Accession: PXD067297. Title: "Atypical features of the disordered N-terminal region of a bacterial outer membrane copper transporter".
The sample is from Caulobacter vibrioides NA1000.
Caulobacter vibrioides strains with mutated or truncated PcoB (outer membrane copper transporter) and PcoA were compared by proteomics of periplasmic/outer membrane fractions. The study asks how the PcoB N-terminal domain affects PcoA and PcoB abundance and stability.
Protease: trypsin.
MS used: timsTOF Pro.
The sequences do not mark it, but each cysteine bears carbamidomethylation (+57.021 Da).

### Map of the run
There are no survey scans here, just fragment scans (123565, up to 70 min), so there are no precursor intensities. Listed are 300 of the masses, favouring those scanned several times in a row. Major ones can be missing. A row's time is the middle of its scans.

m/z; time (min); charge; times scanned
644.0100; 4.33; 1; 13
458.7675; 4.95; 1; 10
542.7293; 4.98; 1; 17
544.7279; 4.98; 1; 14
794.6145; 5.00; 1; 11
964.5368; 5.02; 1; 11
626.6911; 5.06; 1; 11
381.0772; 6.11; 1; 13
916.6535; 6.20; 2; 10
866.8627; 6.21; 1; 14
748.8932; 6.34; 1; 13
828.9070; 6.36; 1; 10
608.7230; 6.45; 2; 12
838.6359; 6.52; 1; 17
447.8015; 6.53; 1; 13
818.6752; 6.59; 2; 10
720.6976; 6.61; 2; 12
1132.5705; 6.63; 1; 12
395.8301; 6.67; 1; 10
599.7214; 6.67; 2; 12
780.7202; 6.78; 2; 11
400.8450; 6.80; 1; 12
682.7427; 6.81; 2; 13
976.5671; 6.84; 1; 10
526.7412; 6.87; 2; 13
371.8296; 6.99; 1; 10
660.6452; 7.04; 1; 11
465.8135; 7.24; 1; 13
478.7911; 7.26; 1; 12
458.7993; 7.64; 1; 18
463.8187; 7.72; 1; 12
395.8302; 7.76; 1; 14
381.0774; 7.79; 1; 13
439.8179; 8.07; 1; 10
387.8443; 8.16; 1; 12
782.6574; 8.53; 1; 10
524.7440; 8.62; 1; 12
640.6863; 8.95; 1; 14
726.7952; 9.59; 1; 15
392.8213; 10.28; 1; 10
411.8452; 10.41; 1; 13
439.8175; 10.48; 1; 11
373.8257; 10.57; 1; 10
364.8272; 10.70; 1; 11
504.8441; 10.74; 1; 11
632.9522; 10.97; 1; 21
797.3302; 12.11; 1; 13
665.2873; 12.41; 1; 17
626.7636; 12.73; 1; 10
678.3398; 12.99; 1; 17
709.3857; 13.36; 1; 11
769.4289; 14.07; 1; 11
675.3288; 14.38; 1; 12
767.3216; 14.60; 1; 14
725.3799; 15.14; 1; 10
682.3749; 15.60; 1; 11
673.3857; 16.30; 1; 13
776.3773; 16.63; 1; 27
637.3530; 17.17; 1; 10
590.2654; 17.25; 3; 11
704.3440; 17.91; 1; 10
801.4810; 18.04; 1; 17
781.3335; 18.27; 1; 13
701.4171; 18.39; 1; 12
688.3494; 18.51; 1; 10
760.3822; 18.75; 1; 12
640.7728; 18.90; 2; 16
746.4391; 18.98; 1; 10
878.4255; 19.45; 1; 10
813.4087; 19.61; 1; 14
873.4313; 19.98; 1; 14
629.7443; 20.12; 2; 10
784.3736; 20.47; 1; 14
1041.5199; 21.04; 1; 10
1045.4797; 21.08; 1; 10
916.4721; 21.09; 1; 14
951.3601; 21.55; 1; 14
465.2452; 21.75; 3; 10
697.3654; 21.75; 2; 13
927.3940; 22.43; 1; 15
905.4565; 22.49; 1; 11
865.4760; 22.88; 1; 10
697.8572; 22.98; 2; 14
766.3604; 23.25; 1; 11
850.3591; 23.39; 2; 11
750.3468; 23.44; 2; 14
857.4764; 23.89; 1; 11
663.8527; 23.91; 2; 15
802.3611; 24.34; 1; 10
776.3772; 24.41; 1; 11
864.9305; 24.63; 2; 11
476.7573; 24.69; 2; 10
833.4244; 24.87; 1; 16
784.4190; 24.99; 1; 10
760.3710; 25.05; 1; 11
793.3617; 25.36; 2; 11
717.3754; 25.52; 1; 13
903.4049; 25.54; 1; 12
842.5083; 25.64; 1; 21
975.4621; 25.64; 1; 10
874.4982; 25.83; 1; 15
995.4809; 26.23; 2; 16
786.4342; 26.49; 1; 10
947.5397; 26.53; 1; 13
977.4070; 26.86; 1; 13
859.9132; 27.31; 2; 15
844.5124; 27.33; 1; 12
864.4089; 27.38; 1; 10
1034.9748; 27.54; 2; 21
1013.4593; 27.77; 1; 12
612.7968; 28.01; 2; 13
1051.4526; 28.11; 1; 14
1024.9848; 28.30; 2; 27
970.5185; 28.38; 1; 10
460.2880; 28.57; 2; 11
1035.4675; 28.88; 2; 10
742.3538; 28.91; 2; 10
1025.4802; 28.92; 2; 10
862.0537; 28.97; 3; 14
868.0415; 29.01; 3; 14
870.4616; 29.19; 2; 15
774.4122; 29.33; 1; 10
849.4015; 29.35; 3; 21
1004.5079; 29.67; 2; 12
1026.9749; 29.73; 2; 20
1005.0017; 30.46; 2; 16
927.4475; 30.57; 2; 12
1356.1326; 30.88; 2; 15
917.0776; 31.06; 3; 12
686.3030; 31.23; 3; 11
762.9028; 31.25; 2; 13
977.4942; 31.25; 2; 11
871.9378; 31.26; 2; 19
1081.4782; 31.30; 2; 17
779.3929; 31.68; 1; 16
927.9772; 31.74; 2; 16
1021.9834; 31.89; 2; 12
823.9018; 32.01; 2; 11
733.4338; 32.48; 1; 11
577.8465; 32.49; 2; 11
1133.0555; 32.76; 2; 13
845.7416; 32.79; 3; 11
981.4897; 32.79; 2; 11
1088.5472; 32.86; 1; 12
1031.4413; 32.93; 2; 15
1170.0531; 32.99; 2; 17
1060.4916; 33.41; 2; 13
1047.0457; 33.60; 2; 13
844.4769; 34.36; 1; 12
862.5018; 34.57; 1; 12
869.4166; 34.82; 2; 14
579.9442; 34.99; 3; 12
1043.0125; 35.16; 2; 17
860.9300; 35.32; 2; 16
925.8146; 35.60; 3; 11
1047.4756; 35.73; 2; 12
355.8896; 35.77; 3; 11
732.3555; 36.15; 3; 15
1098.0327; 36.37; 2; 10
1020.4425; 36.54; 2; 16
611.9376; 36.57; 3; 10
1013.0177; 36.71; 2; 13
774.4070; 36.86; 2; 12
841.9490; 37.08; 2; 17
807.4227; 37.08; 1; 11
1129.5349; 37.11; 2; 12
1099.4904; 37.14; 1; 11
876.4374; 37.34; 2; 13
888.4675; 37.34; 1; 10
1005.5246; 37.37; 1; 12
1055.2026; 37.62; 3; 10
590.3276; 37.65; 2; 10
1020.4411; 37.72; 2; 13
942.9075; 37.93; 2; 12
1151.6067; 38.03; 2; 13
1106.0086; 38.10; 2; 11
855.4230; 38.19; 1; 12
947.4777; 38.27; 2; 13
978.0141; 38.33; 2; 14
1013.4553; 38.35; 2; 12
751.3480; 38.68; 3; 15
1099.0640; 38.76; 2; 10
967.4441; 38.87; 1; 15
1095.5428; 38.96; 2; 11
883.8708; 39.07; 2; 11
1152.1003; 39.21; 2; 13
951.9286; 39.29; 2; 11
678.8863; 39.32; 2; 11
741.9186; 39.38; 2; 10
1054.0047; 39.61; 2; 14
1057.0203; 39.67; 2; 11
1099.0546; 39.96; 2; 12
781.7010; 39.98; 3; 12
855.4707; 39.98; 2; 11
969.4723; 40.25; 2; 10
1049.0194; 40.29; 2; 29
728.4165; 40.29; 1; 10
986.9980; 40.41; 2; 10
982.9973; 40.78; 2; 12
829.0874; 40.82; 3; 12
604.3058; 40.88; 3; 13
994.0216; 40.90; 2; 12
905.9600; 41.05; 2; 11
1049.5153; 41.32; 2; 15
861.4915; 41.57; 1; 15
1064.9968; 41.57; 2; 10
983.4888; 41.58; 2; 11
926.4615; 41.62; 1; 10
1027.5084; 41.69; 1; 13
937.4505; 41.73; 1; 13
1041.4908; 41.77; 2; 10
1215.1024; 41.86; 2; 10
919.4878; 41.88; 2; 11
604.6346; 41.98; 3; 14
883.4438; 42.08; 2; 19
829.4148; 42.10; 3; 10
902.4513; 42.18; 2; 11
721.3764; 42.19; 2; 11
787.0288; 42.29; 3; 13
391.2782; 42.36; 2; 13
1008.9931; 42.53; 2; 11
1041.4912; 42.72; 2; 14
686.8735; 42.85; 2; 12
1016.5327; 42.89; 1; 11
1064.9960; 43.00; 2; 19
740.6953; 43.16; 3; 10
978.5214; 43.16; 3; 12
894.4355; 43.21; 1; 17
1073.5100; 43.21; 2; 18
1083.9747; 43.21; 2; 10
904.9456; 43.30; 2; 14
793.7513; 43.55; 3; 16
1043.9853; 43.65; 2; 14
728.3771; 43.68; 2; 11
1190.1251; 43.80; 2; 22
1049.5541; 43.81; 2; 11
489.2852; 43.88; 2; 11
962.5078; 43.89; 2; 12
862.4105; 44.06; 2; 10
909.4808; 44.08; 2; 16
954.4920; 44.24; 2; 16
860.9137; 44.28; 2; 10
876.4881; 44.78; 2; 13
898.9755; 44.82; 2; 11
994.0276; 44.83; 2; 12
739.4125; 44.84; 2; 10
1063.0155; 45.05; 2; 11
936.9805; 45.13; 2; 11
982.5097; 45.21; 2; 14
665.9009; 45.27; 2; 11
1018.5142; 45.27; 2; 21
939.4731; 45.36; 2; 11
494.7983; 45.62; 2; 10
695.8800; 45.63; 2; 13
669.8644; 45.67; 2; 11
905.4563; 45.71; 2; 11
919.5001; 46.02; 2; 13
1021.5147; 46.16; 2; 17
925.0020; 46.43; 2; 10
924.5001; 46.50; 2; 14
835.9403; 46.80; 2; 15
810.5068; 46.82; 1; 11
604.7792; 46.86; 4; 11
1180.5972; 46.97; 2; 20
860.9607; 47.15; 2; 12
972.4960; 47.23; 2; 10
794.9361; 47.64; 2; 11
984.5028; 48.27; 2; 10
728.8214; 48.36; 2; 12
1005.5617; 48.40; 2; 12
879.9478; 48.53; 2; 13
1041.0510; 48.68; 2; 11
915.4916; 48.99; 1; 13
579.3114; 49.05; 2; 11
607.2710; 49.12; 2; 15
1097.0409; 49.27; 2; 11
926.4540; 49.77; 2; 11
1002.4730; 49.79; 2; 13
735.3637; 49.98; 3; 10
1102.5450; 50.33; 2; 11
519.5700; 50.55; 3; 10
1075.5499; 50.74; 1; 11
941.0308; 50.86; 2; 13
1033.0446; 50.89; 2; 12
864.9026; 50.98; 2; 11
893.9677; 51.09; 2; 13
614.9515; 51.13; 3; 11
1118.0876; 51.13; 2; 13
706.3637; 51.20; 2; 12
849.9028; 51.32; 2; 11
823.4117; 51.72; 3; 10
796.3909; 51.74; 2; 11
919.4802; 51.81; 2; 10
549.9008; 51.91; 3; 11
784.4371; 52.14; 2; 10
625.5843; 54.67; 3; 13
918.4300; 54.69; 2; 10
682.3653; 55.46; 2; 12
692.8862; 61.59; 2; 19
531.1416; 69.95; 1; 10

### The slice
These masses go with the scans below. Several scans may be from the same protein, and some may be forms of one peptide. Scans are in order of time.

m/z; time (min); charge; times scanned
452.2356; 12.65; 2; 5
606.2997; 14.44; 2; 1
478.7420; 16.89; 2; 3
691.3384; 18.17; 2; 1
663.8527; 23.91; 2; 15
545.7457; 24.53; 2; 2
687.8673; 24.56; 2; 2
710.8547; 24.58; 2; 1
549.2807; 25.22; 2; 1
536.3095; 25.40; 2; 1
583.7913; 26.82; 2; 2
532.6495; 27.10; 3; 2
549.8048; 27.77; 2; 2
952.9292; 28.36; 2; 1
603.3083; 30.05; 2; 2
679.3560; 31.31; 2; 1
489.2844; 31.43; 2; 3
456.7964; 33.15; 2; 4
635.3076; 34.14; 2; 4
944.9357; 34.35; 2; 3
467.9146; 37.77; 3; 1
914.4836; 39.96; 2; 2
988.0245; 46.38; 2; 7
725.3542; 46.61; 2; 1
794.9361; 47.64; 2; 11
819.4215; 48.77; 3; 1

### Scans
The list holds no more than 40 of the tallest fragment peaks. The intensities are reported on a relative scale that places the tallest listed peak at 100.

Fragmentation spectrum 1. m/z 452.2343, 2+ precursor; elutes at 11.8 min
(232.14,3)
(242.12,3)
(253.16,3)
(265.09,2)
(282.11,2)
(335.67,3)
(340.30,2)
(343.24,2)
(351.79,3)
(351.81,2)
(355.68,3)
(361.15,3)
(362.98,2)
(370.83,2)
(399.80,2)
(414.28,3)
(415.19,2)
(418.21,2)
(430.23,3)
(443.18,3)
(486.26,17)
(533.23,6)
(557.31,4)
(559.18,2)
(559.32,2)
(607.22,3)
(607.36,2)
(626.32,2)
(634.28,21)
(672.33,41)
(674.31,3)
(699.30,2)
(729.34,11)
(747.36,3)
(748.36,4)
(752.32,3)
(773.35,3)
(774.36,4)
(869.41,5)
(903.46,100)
ID: LRESADGR
Confidence: fair
Protein: Localization factor PodJL (podJ, B8GXA0), if the peptide is right
Fragment matches: 903.46 [p] | 672.33 [b6] | 634.28 [y6] | 486.26 [b4] | 729.34 [b7] | 557.31 [b5] | 773.35 [y7-NH3] | 232.14 [y2] | 253.16 [b2-NH3] | 418.21 [y4]

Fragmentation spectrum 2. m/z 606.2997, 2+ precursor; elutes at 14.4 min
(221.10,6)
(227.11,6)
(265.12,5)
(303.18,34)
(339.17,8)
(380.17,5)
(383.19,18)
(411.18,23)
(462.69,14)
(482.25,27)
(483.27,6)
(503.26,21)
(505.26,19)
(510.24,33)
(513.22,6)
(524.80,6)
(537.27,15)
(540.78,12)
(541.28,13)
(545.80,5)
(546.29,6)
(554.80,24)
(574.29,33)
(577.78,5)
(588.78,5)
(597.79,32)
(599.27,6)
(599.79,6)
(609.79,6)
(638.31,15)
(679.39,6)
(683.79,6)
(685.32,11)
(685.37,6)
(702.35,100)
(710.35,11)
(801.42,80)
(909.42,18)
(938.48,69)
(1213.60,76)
ID: MAAHVQAAEQR
Confidence: firm
Protein: Localization factor PodJL (podJ, B8GXA0)
Fragment matches: 702.35 [y6] | 801.42 [y7] | 938.48 [y8] | 303.18 [y2] | 574.29 [y5] | 510.24 [b5] | 597.79 [p-NH3(2+)] | 482.25 [a5] | 411.18 [b4] | 503.26 [y4] | 505.26 [y9(2+)] | 909.42 [b9] | 638.31 [b6] | 541.28 [y10(2+) 13C] | 540.78 [y10(2+)] | 685.32 [y6-NH3]

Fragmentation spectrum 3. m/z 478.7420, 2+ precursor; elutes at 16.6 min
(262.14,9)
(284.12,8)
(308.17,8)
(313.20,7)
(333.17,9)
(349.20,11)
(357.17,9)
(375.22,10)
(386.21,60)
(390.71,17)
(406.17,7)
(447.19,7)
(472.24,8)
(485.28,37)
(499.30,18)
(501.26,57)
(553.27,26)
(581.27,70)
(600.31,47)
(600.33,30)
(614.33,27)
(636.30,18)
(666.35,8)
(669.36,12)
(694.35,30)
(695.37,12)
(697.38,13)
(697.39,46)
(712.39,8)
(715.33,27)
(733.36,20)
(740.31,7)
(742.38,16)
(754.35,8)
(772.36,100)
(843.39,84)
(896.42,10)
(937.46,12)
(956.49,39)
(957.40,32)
ID: LAGDDVPNR
Confidence: firm
Protein: Localization factor PodJL (podJ, B8GXA0)
Fragment matches: 772.36 [y7] | 843.39 [y8] | 386.21 [y3] | 600.31 [y5] | 485.28 [y4] | 715.33 [y6] | 357.17 [b4] | 754.35 [y7-H2O]

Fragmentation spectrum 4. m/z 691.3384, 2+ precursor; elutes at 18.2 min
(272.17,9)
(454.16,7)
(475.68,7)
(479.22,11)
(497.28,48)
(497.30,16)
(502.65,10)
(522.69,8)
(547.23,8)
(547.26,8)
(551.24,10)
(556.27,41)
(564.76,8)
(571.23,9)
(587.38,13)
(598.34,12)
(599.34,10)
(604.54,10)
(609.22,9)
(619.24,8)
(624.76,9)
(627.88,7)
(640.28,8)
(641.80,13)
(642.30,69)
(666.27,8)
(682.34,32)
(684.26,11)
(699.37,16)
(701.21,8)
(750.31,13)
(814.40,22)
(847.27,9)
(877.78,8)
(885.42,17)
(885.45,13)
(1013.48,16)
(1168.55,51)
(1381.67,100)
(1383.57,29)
ID: VNGPEADTTPGAPR
Confidence: firm
Protein: Localization factor PodJL (podJ, B8GXA0)
Fragment matches: 1381.67 [p] | 1168.55 [y12] | 497.28 [y5] | 556.27 [y11(2+)] | 682.34 [p-H2O(2+)] | 814.40 [y8] | 699.37 [y7] | 641.80 [y13(2+)] | 885.45 [y9] | 598.34 [y6] | 479.22 [b5-H2O] | 551.24 [b6-NH3] | 272.17 [y2] | 547.26 [y11-H2O(2+)] | 666.27 [b7-NH3]

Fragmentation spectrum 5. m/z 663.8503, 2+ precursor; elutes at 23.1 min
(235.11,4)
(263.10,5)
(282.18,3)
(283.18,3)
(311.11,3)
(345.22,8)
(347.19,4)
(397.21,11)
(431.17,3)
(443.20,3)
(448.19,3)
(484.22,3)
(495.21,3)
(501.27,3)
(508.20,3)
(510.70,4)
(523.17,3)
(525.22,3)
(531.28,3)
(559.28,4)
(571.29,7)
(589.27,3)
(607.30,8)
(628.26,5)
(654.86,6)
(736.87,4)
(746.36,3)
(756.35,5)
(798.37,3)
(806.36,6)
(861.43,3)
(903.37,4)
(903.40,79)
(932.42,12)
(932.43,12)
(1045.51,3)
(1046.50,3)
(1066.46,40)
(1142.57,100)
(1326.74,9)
ID: IAPLADSQAN[Deamidated]PTK
Confidence: good
Other candidates: IAPLADSQ[Deamidated]ANPTK (speculative)
Protein: Putative NAD(P)H nitroreductase (CCNA_02736, A0A0H3CCZ5)
Fragment matches, assuming the first: 1142.57 [y11] | 932.43 [y9] | 397.21 [internal PLAD] | 607.30 [y12(2+)] | 345.22 [y3] | 654.86 [p-H2O(2+)] | 1045.51 [y10] | 746.36 [y7] | 531.28 [y5] | 282.18 [b3]

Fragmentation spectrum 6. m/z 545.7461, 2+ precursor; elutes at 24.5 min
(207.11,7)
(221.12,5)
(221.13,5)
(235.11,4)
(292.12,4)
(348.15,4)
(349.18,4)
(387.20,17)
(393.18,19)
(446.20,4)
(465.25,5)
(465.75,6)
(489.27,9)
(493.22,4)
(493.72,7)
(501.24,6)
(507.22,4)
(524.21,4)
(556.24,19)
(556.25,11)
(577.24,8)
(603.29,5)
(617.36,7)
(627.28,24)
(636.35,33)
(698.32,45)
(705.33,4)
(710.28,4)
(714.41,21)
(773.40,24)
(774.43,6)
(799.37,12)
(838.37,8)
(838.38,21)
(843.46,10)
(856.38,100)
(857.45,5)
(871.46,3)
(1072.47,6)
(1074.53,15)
ID: SFGTAAYMDK
Confidence: firm
Protein: Ribosome-binding factor A (rbfA, B8GWZ3)
Fragment matches: 856.38 [y8] | 698.32 [b7] | 627.28 [y5] | 838.38 [y8-H2O] | 556.24 [y4] | 393.18 [b4] | 799.37 [y7] | 207.11 [a2] | 493.72 [y9-NH3(2+)] | 493.22 [y9-H2O(2+)] | 235.11 [b2] | 292.12 [b3] | 446.20 [b5-H2O]

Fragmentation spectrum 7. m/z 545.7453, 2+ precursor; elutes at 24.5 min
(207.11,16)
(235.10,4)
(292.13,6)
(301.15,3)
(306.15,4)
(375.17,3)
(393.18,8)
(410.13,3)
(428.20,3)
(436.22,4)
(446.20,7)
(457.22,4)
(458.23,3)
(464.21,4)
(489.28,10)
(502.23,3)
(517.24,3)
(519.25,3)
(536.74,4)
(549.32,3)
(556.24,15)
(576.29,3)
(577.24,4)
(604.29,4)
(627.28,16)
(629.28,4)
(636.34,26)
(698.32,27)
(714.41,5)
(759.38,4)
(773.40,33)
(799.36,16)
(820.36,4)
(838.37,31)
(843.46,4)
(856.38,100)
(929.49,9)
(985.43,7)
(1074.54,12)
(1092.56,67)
Same precursor as scan 6 and at about the same time. Shared peaks include scan 6's b2, b3, b4, b7, y4, y5, y7 and y8.
ID: SFGTAAYMDK
Confidence: firm
Protein: Ribosome-binding factor A (rbfA, B8GWZ3)
Fragment matches: 856.38 [y8] | 838.37 [y8-H2O] | 698.32 [b7] | 207.11 [a2] | 799.36 [y7] | 627.28 [y5] | 556.24 [y4] | 393.18 [b4] | 985.43 [y9-H2O] | 446.20 [b5-H2O] | 292.13 [b3] | 536.74 [p-H2O(2+)] | 235.10 [b2] | 464.21 [b5] | 306.15 [internal FGT] | 375.17 [b4-H2O] | 301.15 [internal GTAA] | 410.13 [internal YMD] | 502.23 [y9(2+)] | 517.24 [b6-H2O]

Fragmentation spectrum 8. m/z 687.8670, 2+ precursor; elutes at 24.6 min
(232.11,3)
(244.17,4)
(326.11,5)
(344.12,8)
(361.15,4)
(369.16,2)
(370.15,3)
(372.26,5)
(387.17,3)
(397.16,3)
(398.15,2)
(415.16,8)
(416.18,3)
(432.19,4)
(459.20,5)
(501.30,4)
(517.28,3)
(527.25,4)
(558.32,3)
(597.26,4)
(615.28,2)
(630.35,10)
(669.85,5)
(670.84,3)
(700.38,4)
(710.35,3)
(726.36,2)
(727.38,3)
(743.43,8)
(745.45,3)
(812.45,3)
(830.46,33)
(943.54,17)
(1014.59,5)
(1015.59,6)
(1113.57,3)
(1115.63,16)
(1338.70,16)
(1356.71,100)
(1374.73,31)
ID: QMTALSIEEKPK
Confidence: firm
Protein: Glucose-1-phosphate thymidylyltransferase (CCNA_01199, A0A0H3C7C7)
Fragment matches: 830.46 [y7] | 1374.73 [p] | 943.54 [y8] | 1115.63 [y10] | 630.35 [y5] | 415.16 [b4-NH3] | 743.43 [y6] | 1015.59 [y9 13C] | 372.26 [y3] | 1014.59 [y9] | 432.19 [b4] | 361.15 [b3] | 244.17 [y2] | 501.30 [y4] | 232.11 [a2] | 812.45 [y7-H2O] | 727.38 [b7-H2O] | 558.32 [y10(2+)] | 1113.57 [b10-H2O] | 615.28 [b6-NH3]

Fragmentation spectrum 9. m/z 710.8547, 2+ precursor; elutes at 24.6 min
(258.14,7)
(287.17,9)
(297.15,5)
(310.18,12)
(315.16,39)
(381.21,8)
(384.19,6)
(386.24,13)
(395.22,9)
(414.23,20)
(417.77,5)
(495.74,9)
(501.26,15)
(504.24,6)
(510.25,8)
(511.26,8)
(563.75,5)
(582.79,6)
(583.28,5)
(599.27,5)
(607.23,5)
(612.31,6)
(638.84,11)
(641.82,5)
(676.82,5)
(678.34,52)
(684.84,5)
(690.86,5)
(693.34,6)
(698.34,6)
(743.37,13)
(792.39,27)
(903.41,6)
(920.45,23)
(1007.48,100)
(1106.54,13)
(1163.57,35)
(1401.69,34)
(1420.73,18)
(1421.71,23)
ID: SGLGVSQNPAEAYK
Confidence: firm
Protein: Localization factor PodJL (podJ, B8GXA0)
Fragment matches: 1007.48 [y9] | 678.34 [y6] | 315.16 [b4] | 1163.57 [y11] | 792.39 [y7] | 920.45 [y8] | 414.23 [b5] | 501.26 [b6] | 1106.54 [y10] | 386.24 [a5] | 743.37 [b8] | 310.18 [y2] | 638.84 [y12(2+)] | 495.74 [y9-NH3(2+)] | 381.21 [y3] | 510.25 [y4] | 504.24 [y9(2+)] | 903.41 [y8-NH3] | 297.15 [b4-H2O]

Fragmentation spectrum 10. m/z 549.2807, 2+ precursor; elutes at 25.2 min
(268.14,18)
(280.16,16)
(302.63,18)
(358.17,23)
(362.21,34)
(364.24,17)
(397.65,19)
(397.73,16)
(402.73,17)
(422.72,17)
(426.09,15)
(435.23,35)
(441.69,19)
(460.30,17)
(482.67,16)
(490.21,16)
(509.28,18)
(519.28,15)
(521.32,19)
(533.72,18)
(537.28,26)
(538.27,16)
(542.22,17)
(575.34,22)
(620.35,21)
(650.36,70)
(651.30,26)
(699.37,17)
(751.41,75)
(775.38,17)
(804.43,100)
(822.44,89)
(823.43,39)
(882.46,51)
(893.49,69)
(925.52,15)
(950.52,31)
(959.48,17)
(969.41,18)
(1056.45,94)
ID: TNALHLTAAGE
Confidence: firm
Protein: MarR-family transcriptional regulator (CCNA_02474, A0A0H3C962)
Fragment matches: 804.43 [b8-H2O] | 822.44 [b8] | 751.41 [b7] | 650.36 [b6] | 893.49 [b9] | 882.46 [y9] | 950.52 [b10] | 537.28 [b5] | 509.28 [a5] | 402.73 [b8-H2O(2+)] | 364.24 [internal LHL] | 519.28 [b5-H2O]

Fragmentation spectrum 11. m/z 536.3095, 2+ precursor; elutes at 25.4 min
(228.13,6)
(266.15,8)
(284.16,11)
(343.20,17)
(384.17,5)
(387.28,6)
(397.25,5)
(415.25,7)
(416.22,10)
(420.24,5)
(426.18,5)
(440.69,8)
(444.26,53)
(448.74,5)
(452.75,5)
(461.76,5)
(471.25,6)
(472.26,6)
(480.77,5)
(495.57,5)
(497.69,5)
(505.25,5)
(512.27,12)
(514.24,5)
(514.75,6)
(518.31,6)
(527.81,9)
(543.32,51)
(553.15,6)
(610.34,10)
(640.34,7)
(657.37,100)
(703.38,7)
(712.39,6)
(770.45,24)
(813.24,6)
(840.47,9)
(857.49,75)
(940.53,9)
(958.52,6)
ID: LTSLNVTPAR
Confidence: firm
Protein: MarR-family transcriptional regulator (CCNA_02474, A0A0H3C962)
Fragment matches: 657.37 [y6] | 857.49 [y8] | 444.26 [y4] | 543.32 [y5] | 770.45 [y7] | 343.20 [y3] | 512.27 [b5-NH3] | 284.16 [b3-H2O] | 840.47 [y8-NH3] | 940.53 [y9-H2O] | 415.25 [b4] | 640.34 [y6-NH3] | 471.25 [y9-NH3(2+)] | 958.52 [y9] | 712.39 [b7-NH3] | 420.24 [y8-H2O(2+)] | 397.25 [b4-H2O]

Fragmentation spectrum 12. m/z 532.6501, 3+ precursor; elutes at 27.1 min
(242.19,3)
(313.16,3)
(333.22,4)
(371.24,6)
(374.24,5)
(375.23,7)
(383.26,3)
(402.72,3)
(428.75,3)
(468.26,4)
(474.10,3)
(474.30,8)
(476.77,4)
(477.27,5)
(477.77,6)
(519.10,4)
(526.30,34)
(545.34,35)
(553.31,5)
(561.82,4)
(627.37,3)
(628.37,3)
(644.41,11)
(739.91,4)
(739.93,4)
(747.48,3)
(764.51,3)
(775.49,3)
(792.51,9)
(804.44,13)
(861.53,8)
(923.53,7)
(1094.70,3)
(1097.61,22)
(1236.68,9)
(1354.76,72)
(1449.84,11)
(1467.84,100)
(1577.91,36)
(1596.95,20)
ID: KLTRPPVCVAVISR
Confidence: firm
Protein: Putative NAD(P)H nitroreductase (CCNA_02736, A0A0H3CCZ5)
Fragment matches: 1467.84 [y13] | 1354.76 [y12] | 545.34 [y5] | 526.30 [b9(2+)] | 1097.61 [y10] | 804.44 [y7] | 644.41 [y6] | 1449.84 [y13-H2O] | 1236.68 [y11-NH3] | 792.51 [b7] | 474.30 [y4] | 375.23 [y3] | 371.24 [internal LTR] | 553.31 [b10-NH3(2+)] | 468.26 [b8-NH3(2+)] | 476.77 [b8(2+)] | 561.82 [b10(2+)] | 402.72 [y7(2+)] | 764.51 [a7] | 627.37 [y11(2+)] | 242.19 [b2] | 775.49 [b7-NH3]

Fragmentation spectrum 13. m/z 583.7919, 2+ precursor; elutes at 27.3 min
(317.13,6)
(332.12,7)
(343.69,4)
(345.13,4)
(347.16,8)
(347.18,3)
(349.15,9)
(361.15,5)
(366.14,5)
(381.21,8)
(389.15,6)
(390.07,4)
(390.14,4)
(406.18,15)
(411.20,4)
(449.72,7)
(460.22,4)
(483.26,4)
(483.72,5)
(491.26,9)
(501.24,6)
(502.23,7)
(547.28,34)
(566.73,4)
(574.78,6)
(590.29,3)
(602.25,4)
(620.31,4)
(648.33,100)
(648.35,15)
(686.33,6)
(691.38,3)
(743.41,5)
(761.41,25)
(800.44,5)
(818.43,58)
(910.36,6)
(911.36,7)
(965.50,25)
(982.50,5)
ID: SNFGITTVDGR
Confidence: firm
Protein: DUF2170 domain-containing protein (CCNA_02448, A0A0H3C934)
Fragment matches: 648.33 [y6] | 818.43 [y8] | 547.28 [y5] | 965.50 [y9] | 761.41 [y7] | 406.18 [b4] | 349.15 [b3] | 347.16 [y3] | 381.21 [y7(2+)] | 502.23 [b5-NH3] | 332.12 [b3-NH3] | 501.24 [b5-H2O] | 574.78 [p-H2O(2+)] | 389.15 [b4-NH3] | 743.41 [y7-H2O] | 800.44 [y8-H2O] | 620.31 [b6] | 483.26 [y9(2+)]

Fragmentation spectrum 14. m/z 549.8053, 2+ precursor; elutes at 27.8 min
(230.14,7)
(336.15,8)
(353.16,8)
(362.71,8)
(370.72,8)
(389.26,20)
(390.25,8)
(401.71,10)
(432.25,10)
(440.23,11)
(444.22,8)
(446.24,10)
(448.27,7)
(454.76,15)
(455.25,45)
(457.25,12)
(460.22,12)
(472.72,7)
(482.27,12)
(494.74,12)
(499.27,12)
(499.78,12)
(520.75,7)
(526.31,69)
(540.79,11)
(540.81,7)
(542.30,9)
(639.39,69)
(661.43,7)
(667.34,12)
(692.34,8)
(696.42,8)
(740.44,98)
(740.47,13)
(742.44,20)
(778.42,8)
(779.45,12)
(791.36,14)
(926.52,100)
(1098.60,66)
ID: TAWTIHTLR
Confidence: firm
Protein: DUF2170 domain-containing protein (CCNA_02448, A0A0H3C934)
Fragment matches: 926.52 [y7] | 740.44 [y6] | 639.39 [y5] | 526.31 [y4] | 1098.60 [p] | 455.25 [y7-NH3(2+)] | 389.26 [y3] | 454.76 [y7-H2O(2+)] | 460.22 [b4] | 499.27 [y8(2+)] | 370.72 [y6(2+)] | 692.34 [b6-H2O] | 540.81 [p-H2O(2+)]

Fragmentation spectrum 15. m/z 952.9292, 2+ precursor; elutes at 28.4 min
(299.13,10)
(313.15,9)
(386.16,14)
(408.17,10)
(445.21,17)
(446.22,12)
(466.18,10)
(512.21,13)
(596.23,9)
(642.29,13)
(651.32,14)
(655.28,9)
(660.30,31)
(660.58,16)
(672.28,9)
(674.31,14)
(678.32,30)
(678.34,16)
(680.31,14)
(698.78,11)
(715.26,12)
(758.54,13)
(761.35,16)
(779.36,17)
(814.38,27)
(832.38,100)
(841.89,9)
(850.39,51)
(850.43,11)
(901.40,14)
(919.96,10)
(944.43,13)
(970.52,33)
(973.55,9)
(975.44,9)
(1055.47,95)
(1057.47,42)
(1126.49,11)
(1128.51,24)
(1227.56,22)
ID: SASAM[Oxidation]TLTAPGPNDEQLGE
Confidence: good
Protein: Putative NAD(P)H nitroreductase (CCNA_02736, A0A0H3CCZ5)
Fragment matches: 832.38 [b9-H2O] | 1055.47 [y10] | 850.39 [b9] | 660.30 [b7-H2O] | 678.32 [b7] | 1227.56 [y12] | 779.36 [b8] | 761.35 [b8-H2O] | 901.40 [y8] | 944.43 [p-NH3(2+)] | 446.22 [y4] | 1126.49 [y11] | 299.13 [b4-H2O] | 672.28 [y6-H2O]

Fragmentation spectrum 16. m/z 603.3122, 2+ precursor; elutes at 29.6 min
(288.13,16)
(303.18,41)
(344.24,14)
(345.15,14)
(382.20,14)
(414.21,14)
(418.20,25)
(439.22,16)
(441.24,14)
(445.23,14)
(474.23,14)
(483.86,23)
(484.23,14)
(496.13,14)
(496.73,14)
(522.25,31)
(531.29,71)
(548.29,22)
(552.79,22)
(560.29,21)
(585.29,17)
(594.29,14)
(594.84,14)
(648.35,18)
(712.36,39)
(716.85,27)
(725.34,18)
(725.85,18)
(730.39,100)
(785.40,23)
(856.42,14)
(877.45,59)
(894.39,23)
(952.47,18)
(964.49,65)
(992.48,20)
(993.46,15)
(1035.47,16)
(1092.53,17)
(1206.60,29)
ID: LGASFQALDQR
Confidence: firm
Protein: Localization factor PodJL (podJ, B8GXA0)
Fragment matches: 730.39 [y6] | 531.29 [y4] | 964.49 [y8] | 877.45 [y7] | 303.18 [y2] | 712.36 [y6-H2O] | 418.20 [y3] | 585.29 [y5-NH3] | 1092.53 [y10] | 439.22 [y7(2+)] | 474.23 [y8-NH3(2+)]

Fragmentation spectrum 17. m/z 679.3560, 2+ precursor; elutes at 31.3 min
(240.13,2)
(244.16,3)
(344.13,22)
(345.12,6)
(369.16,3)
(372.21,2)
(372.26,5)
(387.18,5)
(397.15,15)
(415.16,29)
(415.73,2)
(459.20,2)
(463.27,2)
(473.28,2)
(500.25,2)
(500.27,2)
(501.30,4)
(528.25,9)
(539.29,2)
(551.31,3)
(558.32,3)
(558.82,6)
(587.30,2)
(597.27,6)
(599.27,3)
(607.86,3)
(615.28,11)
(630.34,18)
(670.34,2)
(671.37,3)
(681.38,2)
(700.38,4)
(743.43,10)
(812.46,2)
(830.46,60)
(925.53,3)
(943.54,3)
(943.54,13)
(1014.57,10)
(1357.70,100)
Compared with scan 8, the neutral mass is about 17.02 Da lighter. Recurring here: that scan's y3, y4, y5, y6, y7, y8, y9 and y10(2+). Moved by the same mass: scan 8's b3 to 344.13, b4 to 415.16.
ID: [Gln->pyro-Glu]-QMTALSIEEKPK
Confidence: firm
Protein: Glucose-1-phosphate thymidylyltransferase (CCNA_01199, A0A0H3C7C7)
Fragment matches: 1357.70 [p] | 830.46 [y7] | 415.16 [b4] | 344.13 [b3] | 630.34 [y5] | 397.15 [b4-H2O] | 943.54 [y8] | 615.28 [b6] | 743.43 [y6] | 1014.57 [y9] | 528.25 [b5] | 597.27 [b6-H2O] | 372.26 [y3] | 501.30 [y4] | 925.53 [y8-H2O] | 558.32 [y10(2+)] | 244.16 [y2] | 372.21 [y6(2+)] | 670.34 [p-H2O(2+)] | 500.27 [internal IEEK] | 415.73 [y7(2+)] | 500.25 [a5] | 463.27 [y8-H2O(2+)]

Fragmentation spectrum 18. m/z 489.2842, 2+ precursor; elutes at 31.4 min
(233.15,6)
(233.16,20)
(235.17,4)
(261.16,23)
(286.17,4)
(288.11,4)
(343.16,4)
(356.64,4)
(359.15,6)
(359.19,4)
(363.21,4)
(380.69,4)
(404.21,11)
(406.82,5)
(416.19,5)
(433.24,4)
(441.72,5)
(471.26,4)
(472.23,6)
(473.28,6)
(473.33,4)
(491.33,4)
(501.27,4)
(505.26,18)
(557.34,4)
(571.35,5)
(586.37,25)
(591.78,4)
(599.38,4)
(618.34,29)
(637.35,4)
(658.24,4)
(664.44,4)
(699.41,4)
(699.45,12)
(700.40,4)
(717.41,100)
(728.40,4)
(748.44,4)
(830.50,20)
ID: FIVLTGEAK
Confidence: firm
Protein: Putative NAD(P)H nitroreductase (CCNA_02736, A0A0H3CCZ5)
Fragment matches: 717.41 [y7] | 618.34 [y6] | 261.16 [b2] | 830.50 [y8] | 233.16 [a2] | 505.26 [y5] | 404.21 [y4] | 359.15 [internal TGEA] | 699.41 [y7-H2O] | 700.40 [y7-NH3]

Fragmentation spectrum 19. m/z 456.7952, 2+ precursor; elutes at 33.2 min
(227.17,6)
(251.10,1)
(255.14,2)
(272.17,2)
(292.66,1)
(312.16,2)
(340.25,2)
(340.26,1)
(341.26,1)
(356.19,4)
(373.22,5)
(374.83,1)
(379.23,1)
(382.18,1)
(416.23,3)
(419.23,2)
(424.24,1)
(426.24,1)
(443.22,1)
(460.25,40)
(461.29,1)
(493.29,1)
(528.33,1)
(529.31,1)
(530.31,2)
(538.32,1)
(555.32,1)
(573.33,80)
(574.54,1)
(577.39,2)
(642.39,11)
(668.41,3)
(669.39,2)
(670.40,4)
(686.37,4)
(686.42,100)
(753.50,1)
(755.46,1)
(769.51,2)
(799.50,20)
ID: ILIISTPR
Confidence: firm
Protein: Glucose-1-phosphate thymidylyltransferase (CCNA_01199, A0A0H3C7C7)
Fragment matches: 686.42 [y6] | 573.33 [y5] | 460.25 [y4] | 799.50 [y7] | 227.17 [b2] | 373.22 [y3] | 356.19 [y3-NH3] | 668.41 [y6-H2O] | 272.17 [y2] | 669.39 [y6-NH3] | 443.22 [y4-NH3] | 555.32 [y5-H2O] | 340.26 [b3]

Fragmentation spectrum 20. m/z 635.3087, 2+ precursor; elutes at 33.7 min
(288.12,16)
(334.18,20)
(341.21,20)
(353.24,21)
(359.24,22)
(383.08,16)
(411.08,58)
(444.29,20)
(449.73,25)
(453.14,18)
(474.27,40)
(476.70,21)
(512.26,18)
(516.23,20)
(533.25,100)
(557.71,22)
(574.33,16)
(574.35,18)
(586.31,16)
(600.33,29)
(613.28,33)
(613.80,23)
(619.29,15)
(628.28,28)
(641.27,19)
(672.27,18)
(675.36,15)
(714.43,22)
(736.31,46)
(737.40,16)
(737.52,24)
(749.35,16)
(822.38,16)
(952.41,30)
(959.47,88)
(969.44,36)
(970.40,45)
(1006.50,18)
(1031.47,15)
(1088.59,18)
ID: FYDGDVVDIAR
Confidence: tentative
Protein: Glucose-1-phosphate thymidylyltransferase (CCNA_01199, A0A0H3C7C7), if the peptide is right
Fragment matches: 959.47 [y9] | 474.27 [y4] | 359.24 [y3]

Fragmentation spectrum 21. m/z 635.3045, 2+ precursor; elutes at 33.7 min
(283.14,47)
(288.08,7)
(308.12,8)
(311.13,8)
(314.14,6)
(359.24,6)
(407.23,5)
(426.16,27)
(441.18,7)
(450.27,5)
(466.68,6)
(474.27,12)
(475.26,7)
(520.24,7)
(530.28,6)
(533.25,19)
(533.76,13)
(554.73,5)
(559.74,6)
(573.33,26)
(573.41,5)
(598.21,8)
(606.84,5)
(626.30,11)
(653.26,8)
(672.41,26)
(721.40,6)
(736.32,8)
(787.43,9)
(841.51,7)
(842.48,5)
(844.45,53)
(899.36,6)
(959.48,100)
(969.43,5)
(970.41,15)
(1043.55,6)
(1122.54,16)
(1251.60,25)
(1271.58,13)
ID: FYDGDVVDIAR
Confidence: firm
Protein: Glucose-1-phosphate thymidylyltransferase (CCNA_01199, A0A0H3C7C7)
Fragment matches: 959.48 [y9] | 844.45 [y8] | 283.14 [a2] | 426.16 [b3] | 573.33 [y5] | 672.41 [y6] | 1122.54 [y10] | 474.27 [y4] | 626.30 [p-H2O(2+)] | 787.43 [y7] | 598.21 [b5] | 359.24 [y3]

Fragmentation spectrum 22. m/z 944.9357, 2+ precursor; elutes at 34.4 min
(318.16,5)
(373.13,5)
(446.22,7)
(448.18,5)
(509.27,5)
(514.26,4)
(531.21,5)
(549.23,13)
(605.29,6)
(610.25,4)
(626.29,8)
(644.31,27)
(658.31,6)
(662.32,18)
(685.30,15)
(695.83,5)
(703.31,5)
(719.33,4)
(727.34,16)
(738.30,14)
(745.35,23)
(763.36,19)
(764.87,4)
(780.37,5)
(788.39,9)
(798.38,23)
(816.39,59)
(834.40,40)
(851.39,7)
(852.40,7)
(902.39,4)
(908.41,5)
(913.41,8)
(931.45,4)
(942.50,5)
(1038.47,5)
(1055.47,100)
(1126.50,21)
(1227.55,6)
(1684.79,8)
Relative to scan 15, this peptide measures about 15.99 Da lighter. The peaks in common include scan 15's y4, y10, y11 and y12. Shifted by that mass: scan 15's b7 to 662.32, b8 to 763.36, b9 to 834.40.
ID: SASAMTLTAPGPNDEQLGE
Confidence: firm
Protein: Putative NAD(P)H nitroreductase (CCNA_02736, A0A0H3CCZ5)
Fragment matches: 1055.47 [y10] | 816.39 [b9-H2O] | 834.40 [b9] | 644.31 [b7-H2O] | 745.35 [b8-H2O] | 1126.50 [y11] | 763.36 [b8] | 662.32 [b7] | 549.23 [b6] | 1684.79 [b17] | 446.22 [y4] | 1227.55 [y12] | 318.16 [y3] | 448.18 [b5] | 610.25 [internal PGPNDE] | 931.45 [b10]

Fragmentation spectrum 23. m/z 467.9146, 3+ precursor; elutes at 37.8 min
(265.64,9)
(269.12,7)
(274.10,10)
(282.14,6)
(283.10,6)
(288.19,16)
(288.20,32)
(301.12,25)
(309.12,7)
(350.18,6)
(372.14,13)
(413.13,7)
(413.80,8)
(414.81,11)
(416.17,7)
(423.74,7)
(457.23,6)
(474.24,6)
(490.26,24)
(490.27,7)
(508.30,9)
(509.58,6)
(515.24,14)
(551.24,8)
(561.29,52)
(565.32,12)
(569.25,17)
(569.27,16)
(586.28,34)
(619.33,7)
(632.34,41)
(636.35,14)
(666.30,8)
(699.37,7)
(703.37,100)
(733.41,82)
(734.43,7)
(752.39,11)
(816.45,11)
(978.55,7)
ID: TLADNAIAAASDLR
Confidence: firm
Protein: DUF2170 domain-containing protein (CCNA_02448, A0A0H3C934)
Fragment matches: 703.37 [y7] | 561.29 [y5] | 632.34 [y6] | 586.28 [b6] | 288.20 [y2] | 490.26 [y4] | 569.25 [b6-NH3] | 515.24 [b5] | 816.45 [y8] | 752.39 [b8-H2O] | 274.10 [internal ASD] | 699.37 [b7]

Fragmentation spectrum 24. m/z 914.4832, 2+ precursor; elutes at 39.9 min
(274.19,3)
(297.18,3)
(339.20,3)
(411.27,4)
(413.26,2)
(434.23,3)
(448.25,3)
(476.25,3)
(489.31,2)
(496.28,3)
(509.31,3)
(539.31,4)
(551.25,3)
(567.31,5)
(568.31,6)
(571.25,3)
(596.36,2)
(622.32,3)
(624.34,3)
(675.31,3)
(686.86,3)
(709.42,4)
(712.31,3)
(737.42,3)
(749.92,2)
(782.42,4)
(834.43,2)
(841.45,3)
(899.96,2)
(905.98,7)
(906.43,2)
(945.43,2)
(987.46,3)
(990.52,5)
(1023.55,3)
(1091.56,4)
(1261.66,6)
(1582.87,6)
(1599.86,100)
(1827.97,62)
ID: VEPLGAGLTGQDTTDIIK
Confidence: good
Protein: Ribosome-binding factor A (rbfA, B8GWZ3)
Fragment matches: 1599.86 [y16] | 1827.97 [p] | 905.98 [p-NH3(2+)] | 1261.66 [y12] | 567.31 [b6] | 990.52 [y9] | 709.42 [a8] | 1091.56 [y10] | 737.42 [b8] | 509.31 [internal PLGAGL] | 496.28 [b5] | 622.32 [y12-H2O(2+)] | 624.34 [b7] | 686.86 [y14-NH3(2+)] | 1023.55 [b11]

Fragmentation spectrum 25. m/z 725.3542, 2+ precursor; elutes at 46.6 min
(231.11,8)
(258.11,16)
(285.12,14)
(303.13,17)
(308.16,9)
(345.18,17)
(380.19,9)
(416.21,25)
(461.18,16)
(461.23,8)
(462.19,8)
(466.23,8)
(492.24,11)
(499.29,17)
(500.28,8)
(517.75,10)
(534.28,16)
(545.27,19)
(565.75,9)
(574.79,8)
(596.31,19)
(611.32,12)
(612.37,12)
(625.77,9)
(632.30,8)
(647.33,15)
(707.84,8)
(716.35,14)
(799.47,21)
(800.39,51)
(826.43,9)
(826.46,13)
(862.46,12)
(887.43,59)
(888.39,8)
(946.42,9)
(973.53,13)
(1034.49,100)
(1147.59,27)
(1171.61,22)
ID: ASGSLFSGFGGFSTK
Confidence: good
Protein: Localization factor PodJL (podJ, B8GXA0)
Fragment matches: 1034.49 [y10] | 887.43 [y9] | 800.39 [y8] | 1147.59 [y11] | 416.21 [b5] | 596.31 [y6] | 545.27 [b6-H2O] | 345.18 [internal SGSL] | 303.13 [b4] | 285.12 [b4-H2O] | 716.35 [p-H2O(2+)] | 517.75 [y10(2+)] | 632.30 [b7-H2O]

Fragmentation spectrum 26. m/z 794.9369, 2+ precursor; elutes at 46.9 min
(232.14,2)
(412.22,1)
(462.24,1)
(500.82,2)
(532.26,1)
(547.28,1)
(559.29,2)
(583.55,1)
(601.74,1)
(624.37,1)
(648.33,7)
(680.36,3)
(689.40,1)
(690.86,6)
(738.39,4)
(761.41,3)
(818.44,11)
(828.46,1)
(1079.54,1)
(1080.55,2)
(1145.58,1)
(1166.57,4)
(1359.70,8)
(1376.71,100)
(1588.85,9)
Against scan 13, this peptide measures about 422.29 Da heavier. The peaks in common include scan 13's y5, y6, y7 and y8. Moved by the same mass: scan 13's b4 to 828.46 (b8 here).
ID: IVPLSNFGITTVDGR
Confidence: firm
Protein: DUF2170 domain-containing protein (CCNA_02448, A0A0H3C934)
Fragment matches: 1376.71 [y13] | 818.44 [y8] | 1359.70 [y13-NH3] | 648.33 [y6] | 1166.57 [y11] | 738.39 [y14(2+)] | 680.36 [y13-NH3(2+)] | 761.41 [y7] | 559.29 [internal PLSNF] | 232.14 [y2] | 624.37 [b6] | 828.46 [b8] | 412.22 [internal PLSN] | 547.28 [y5] | 462.24 [internal LSNF] | 1079.54 [y10]

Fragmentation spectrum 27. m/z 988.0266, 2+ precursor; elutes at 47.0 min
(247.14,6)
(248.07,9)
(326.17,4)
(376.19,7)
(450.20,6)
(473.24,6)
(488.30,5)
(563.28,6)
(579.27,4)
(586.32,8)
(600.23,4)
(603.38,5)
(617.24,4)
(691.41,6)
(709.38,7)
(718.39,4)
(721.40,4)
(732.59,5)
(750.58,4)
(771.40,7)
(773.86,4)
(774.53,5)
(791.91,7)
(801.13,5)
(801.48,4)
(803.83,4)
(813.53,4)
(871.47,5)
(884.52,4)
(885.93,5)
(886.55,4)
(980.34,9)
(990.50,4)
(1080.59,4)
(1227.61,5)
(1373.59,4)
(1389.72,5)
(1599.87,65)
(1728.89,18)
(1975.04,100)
ID: FVEPLGAGLTGQDTTDIIK
Confidence: good
Protein: Ribosome-binding factor A (rbfA, B8GWZ3)
Fragment matches: 1599.87 [y16] | 1728.89 [y17] | 586.32 [b5] | 791.91 [y16-NH3(2+)] | 376.19 [b3] | 771.40 [b8] | 473.24 [b4] | 247.14 [b2] | 488.30 [y4] | 1389.72 [y14] | 990.50 [y9] | 326.17 [internal VEP]

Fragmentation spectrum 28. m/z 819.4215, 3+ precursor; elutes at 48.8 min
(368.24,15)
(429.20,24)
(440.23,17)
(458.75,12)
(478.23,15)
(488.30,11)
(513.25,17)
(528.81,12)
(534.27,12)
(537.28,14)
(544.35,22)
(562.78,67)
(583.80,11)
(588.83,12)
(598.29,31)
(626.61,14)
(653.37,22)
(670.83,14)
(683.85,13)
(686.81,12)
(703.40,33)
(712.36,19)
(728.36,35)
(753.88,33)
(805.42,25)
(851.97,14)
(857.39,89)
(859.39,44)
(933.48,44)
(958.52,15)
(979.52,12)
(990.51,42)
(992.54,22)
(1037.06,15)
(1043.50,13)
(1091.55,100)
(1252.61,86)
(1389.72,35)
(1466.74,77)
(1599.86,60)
Compared with scan 27, the neutral mass is about 481.20 Da heavier. The peaks in common include scan 27's y4, y9, y14 and y16. Shifted by that mass: that scan's b2 to 728.36 (b6 here), b3 to 857.39 (b7 here), b8 to 1252.61 (b12 here).
ID: HAICFVEPLGAGLTGQDTTDIIK
Confidence: firm
Protein: Ribosome-binding factor A (rbfA, B8GWZ3)
Fragment matches: 1091.55 [y10] | 857.39 [b7] | 1252.61 [b12] | 1466.74 [b14] | 562.78 [b10(2+)] | 1599.86 [y16] | 933.48 [y8] | 990.51 [y9] | 728.36 [b6] | 1389.72 [y14] | 598.29 [b11(2+)] | 805.42 [y7] | 429.20 [b7(2+)] | 712.36 [y20(3+)] | 537.28 [y10-H2O(2+)] | 534.27 [b9(2+)] | 979.52 [y19-NH3(2+)] | 488.30 [y4]

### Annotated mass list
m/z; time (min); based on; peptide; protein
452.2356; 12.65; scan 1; LRESADGR (uncertain); podJ, if the peptide is right
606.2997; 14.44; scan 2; MAAHVQAAEQR; podJ
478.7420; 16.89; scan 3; LAGDDVPNR; podJ
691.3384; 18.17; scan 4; VNGPEADTTPGAPR; podJ
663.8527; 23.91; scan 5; IAPLADSQAN[Deamidated]PTK (site uncertain); Putative NAD(P)H nitroreductase (A0A0H3CCZ5)
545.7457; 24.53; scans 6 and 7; SFGTAAYMDK; rbfA
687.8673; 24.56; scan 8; QMTALSIEEKPK; Glucose-1-phosphate thymidylyltransferase (A0A0H3C7C7)
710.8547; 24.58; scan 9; SGLGVSQNPAEAYK; podJ
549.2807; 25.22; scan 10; TNALHLTAAGE; MarR-family transcriptional regulator (A0A0H3C962)
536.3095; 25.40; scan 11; LTSLNVTPAR; MarR-family transcriptional regulator (A0A0H3C962)
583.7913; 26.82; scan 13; SNFGITTVDGR; DUF2170 domain-containing protein (A0A0H3C934)
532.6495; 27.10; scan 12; KLTRPPVCVAVISR; Putative NAD(P)H nitroreductase (A0A0H3CCZ5)
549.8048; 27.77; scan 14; TAWTIHTLR; DUF2170 domain-containing protein (A0A0H3C934)
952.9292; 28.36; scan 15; SASAM[Oxidation]TLTAPGPNDEQLGE; Putative NAD(P)H nitroreductase (A0A0H3CCZ5)
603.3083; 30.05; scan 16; LGASFQALDQR; podJ
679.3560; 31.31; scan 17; [Gln->pyro-Glu]-QMTALSIEEKPK; Glucose-1-phosphate thymidylyltransferase (A0A0H3C7C7)
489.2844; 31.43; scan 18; FIVLTGEAK; Putative NAD(P)H nitroreductase (A0A0H3CCZ5)
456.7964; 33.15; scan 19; ILIISTPR; Glucose-1-phosphate thymidylyltransferase (A0A0H3C7C7)
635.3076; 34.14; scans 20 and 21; FYDGDVVDIAR; Glucose-1-phosphate thymidylyltransferase (A0A0H3C7C7)
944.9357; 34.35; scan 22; SASAMTLTAPGPNDEQLGE; Putative NAD(P)H nitroreductase (A0A0H3CCZ5)
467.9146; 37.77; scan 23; TLADNAIAAASDLR; DUF2170 domain-containing protein (A0A0H3C934)
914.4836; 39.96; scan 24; VEPLGAGLTGQDTTDIIK; rbfA
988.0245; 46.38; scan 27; FVEPLGAGLTGQDTTDIIK; rbfA
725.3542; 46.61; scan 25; ASGSLFSGFGGFSTK; podJ
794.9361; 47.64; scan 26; IVPLSNFGITTVDGR; DUF2170 domain-containing protein (A0A0H3C934)
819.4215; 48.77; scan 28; HAICFVEPLGAGLTGQDTTDIIK; rbfA

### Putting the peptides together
- Scans 2, 3, 4, 9, 16 and 25: 6 peptides of Localization factor PodJL (podJ, B8GXA0). These scans cover residues 51-59, 239-249, 306-316, 615-629, 687-700 and 842-855 of its 974 residues. Scan 1 may belong here too.
- Scans 5, 12, 15, 18 and 22: 4 peptides of Putative NAD(P)H nitroreductase (CCNA_02736, A0A0H3CCZ5). These scans cover residues 32-50, 69-77, 84-96 and 103-116 of its 204 residues.
- Scans 6, 7, 24, 27 and 28: 4 peptides of Ribosome-binding factor A (rbfA, B8GWZ3). These scans cover residues 62-84 and 116-125 of its 149 residues.
- Scans 8, 17, 19 and 21: 3 peptides of Glucose-1-phosphate thymidylyltransferase (CCNA_01199, A0A0H3C7C7). These scans cover residues 49-56, 151-162 and 175-185 of its 289 residues. Scan 20 may belong here too.
- Scans 10 and 11: 2 peptides of MarR-family transcriptional regulator (CCNA_02474, A0A0H3C962). These scans cover residues 36-45 and 97-107 of its 158 residues.
- Scans 13, 14, 23 and 26: 4 peptides of DUF2170 domain-containing protein (CCNA_02448, A0A0H3C934). These scans cover residues 78-86, 161-175 and 199-212 of its 223 residues.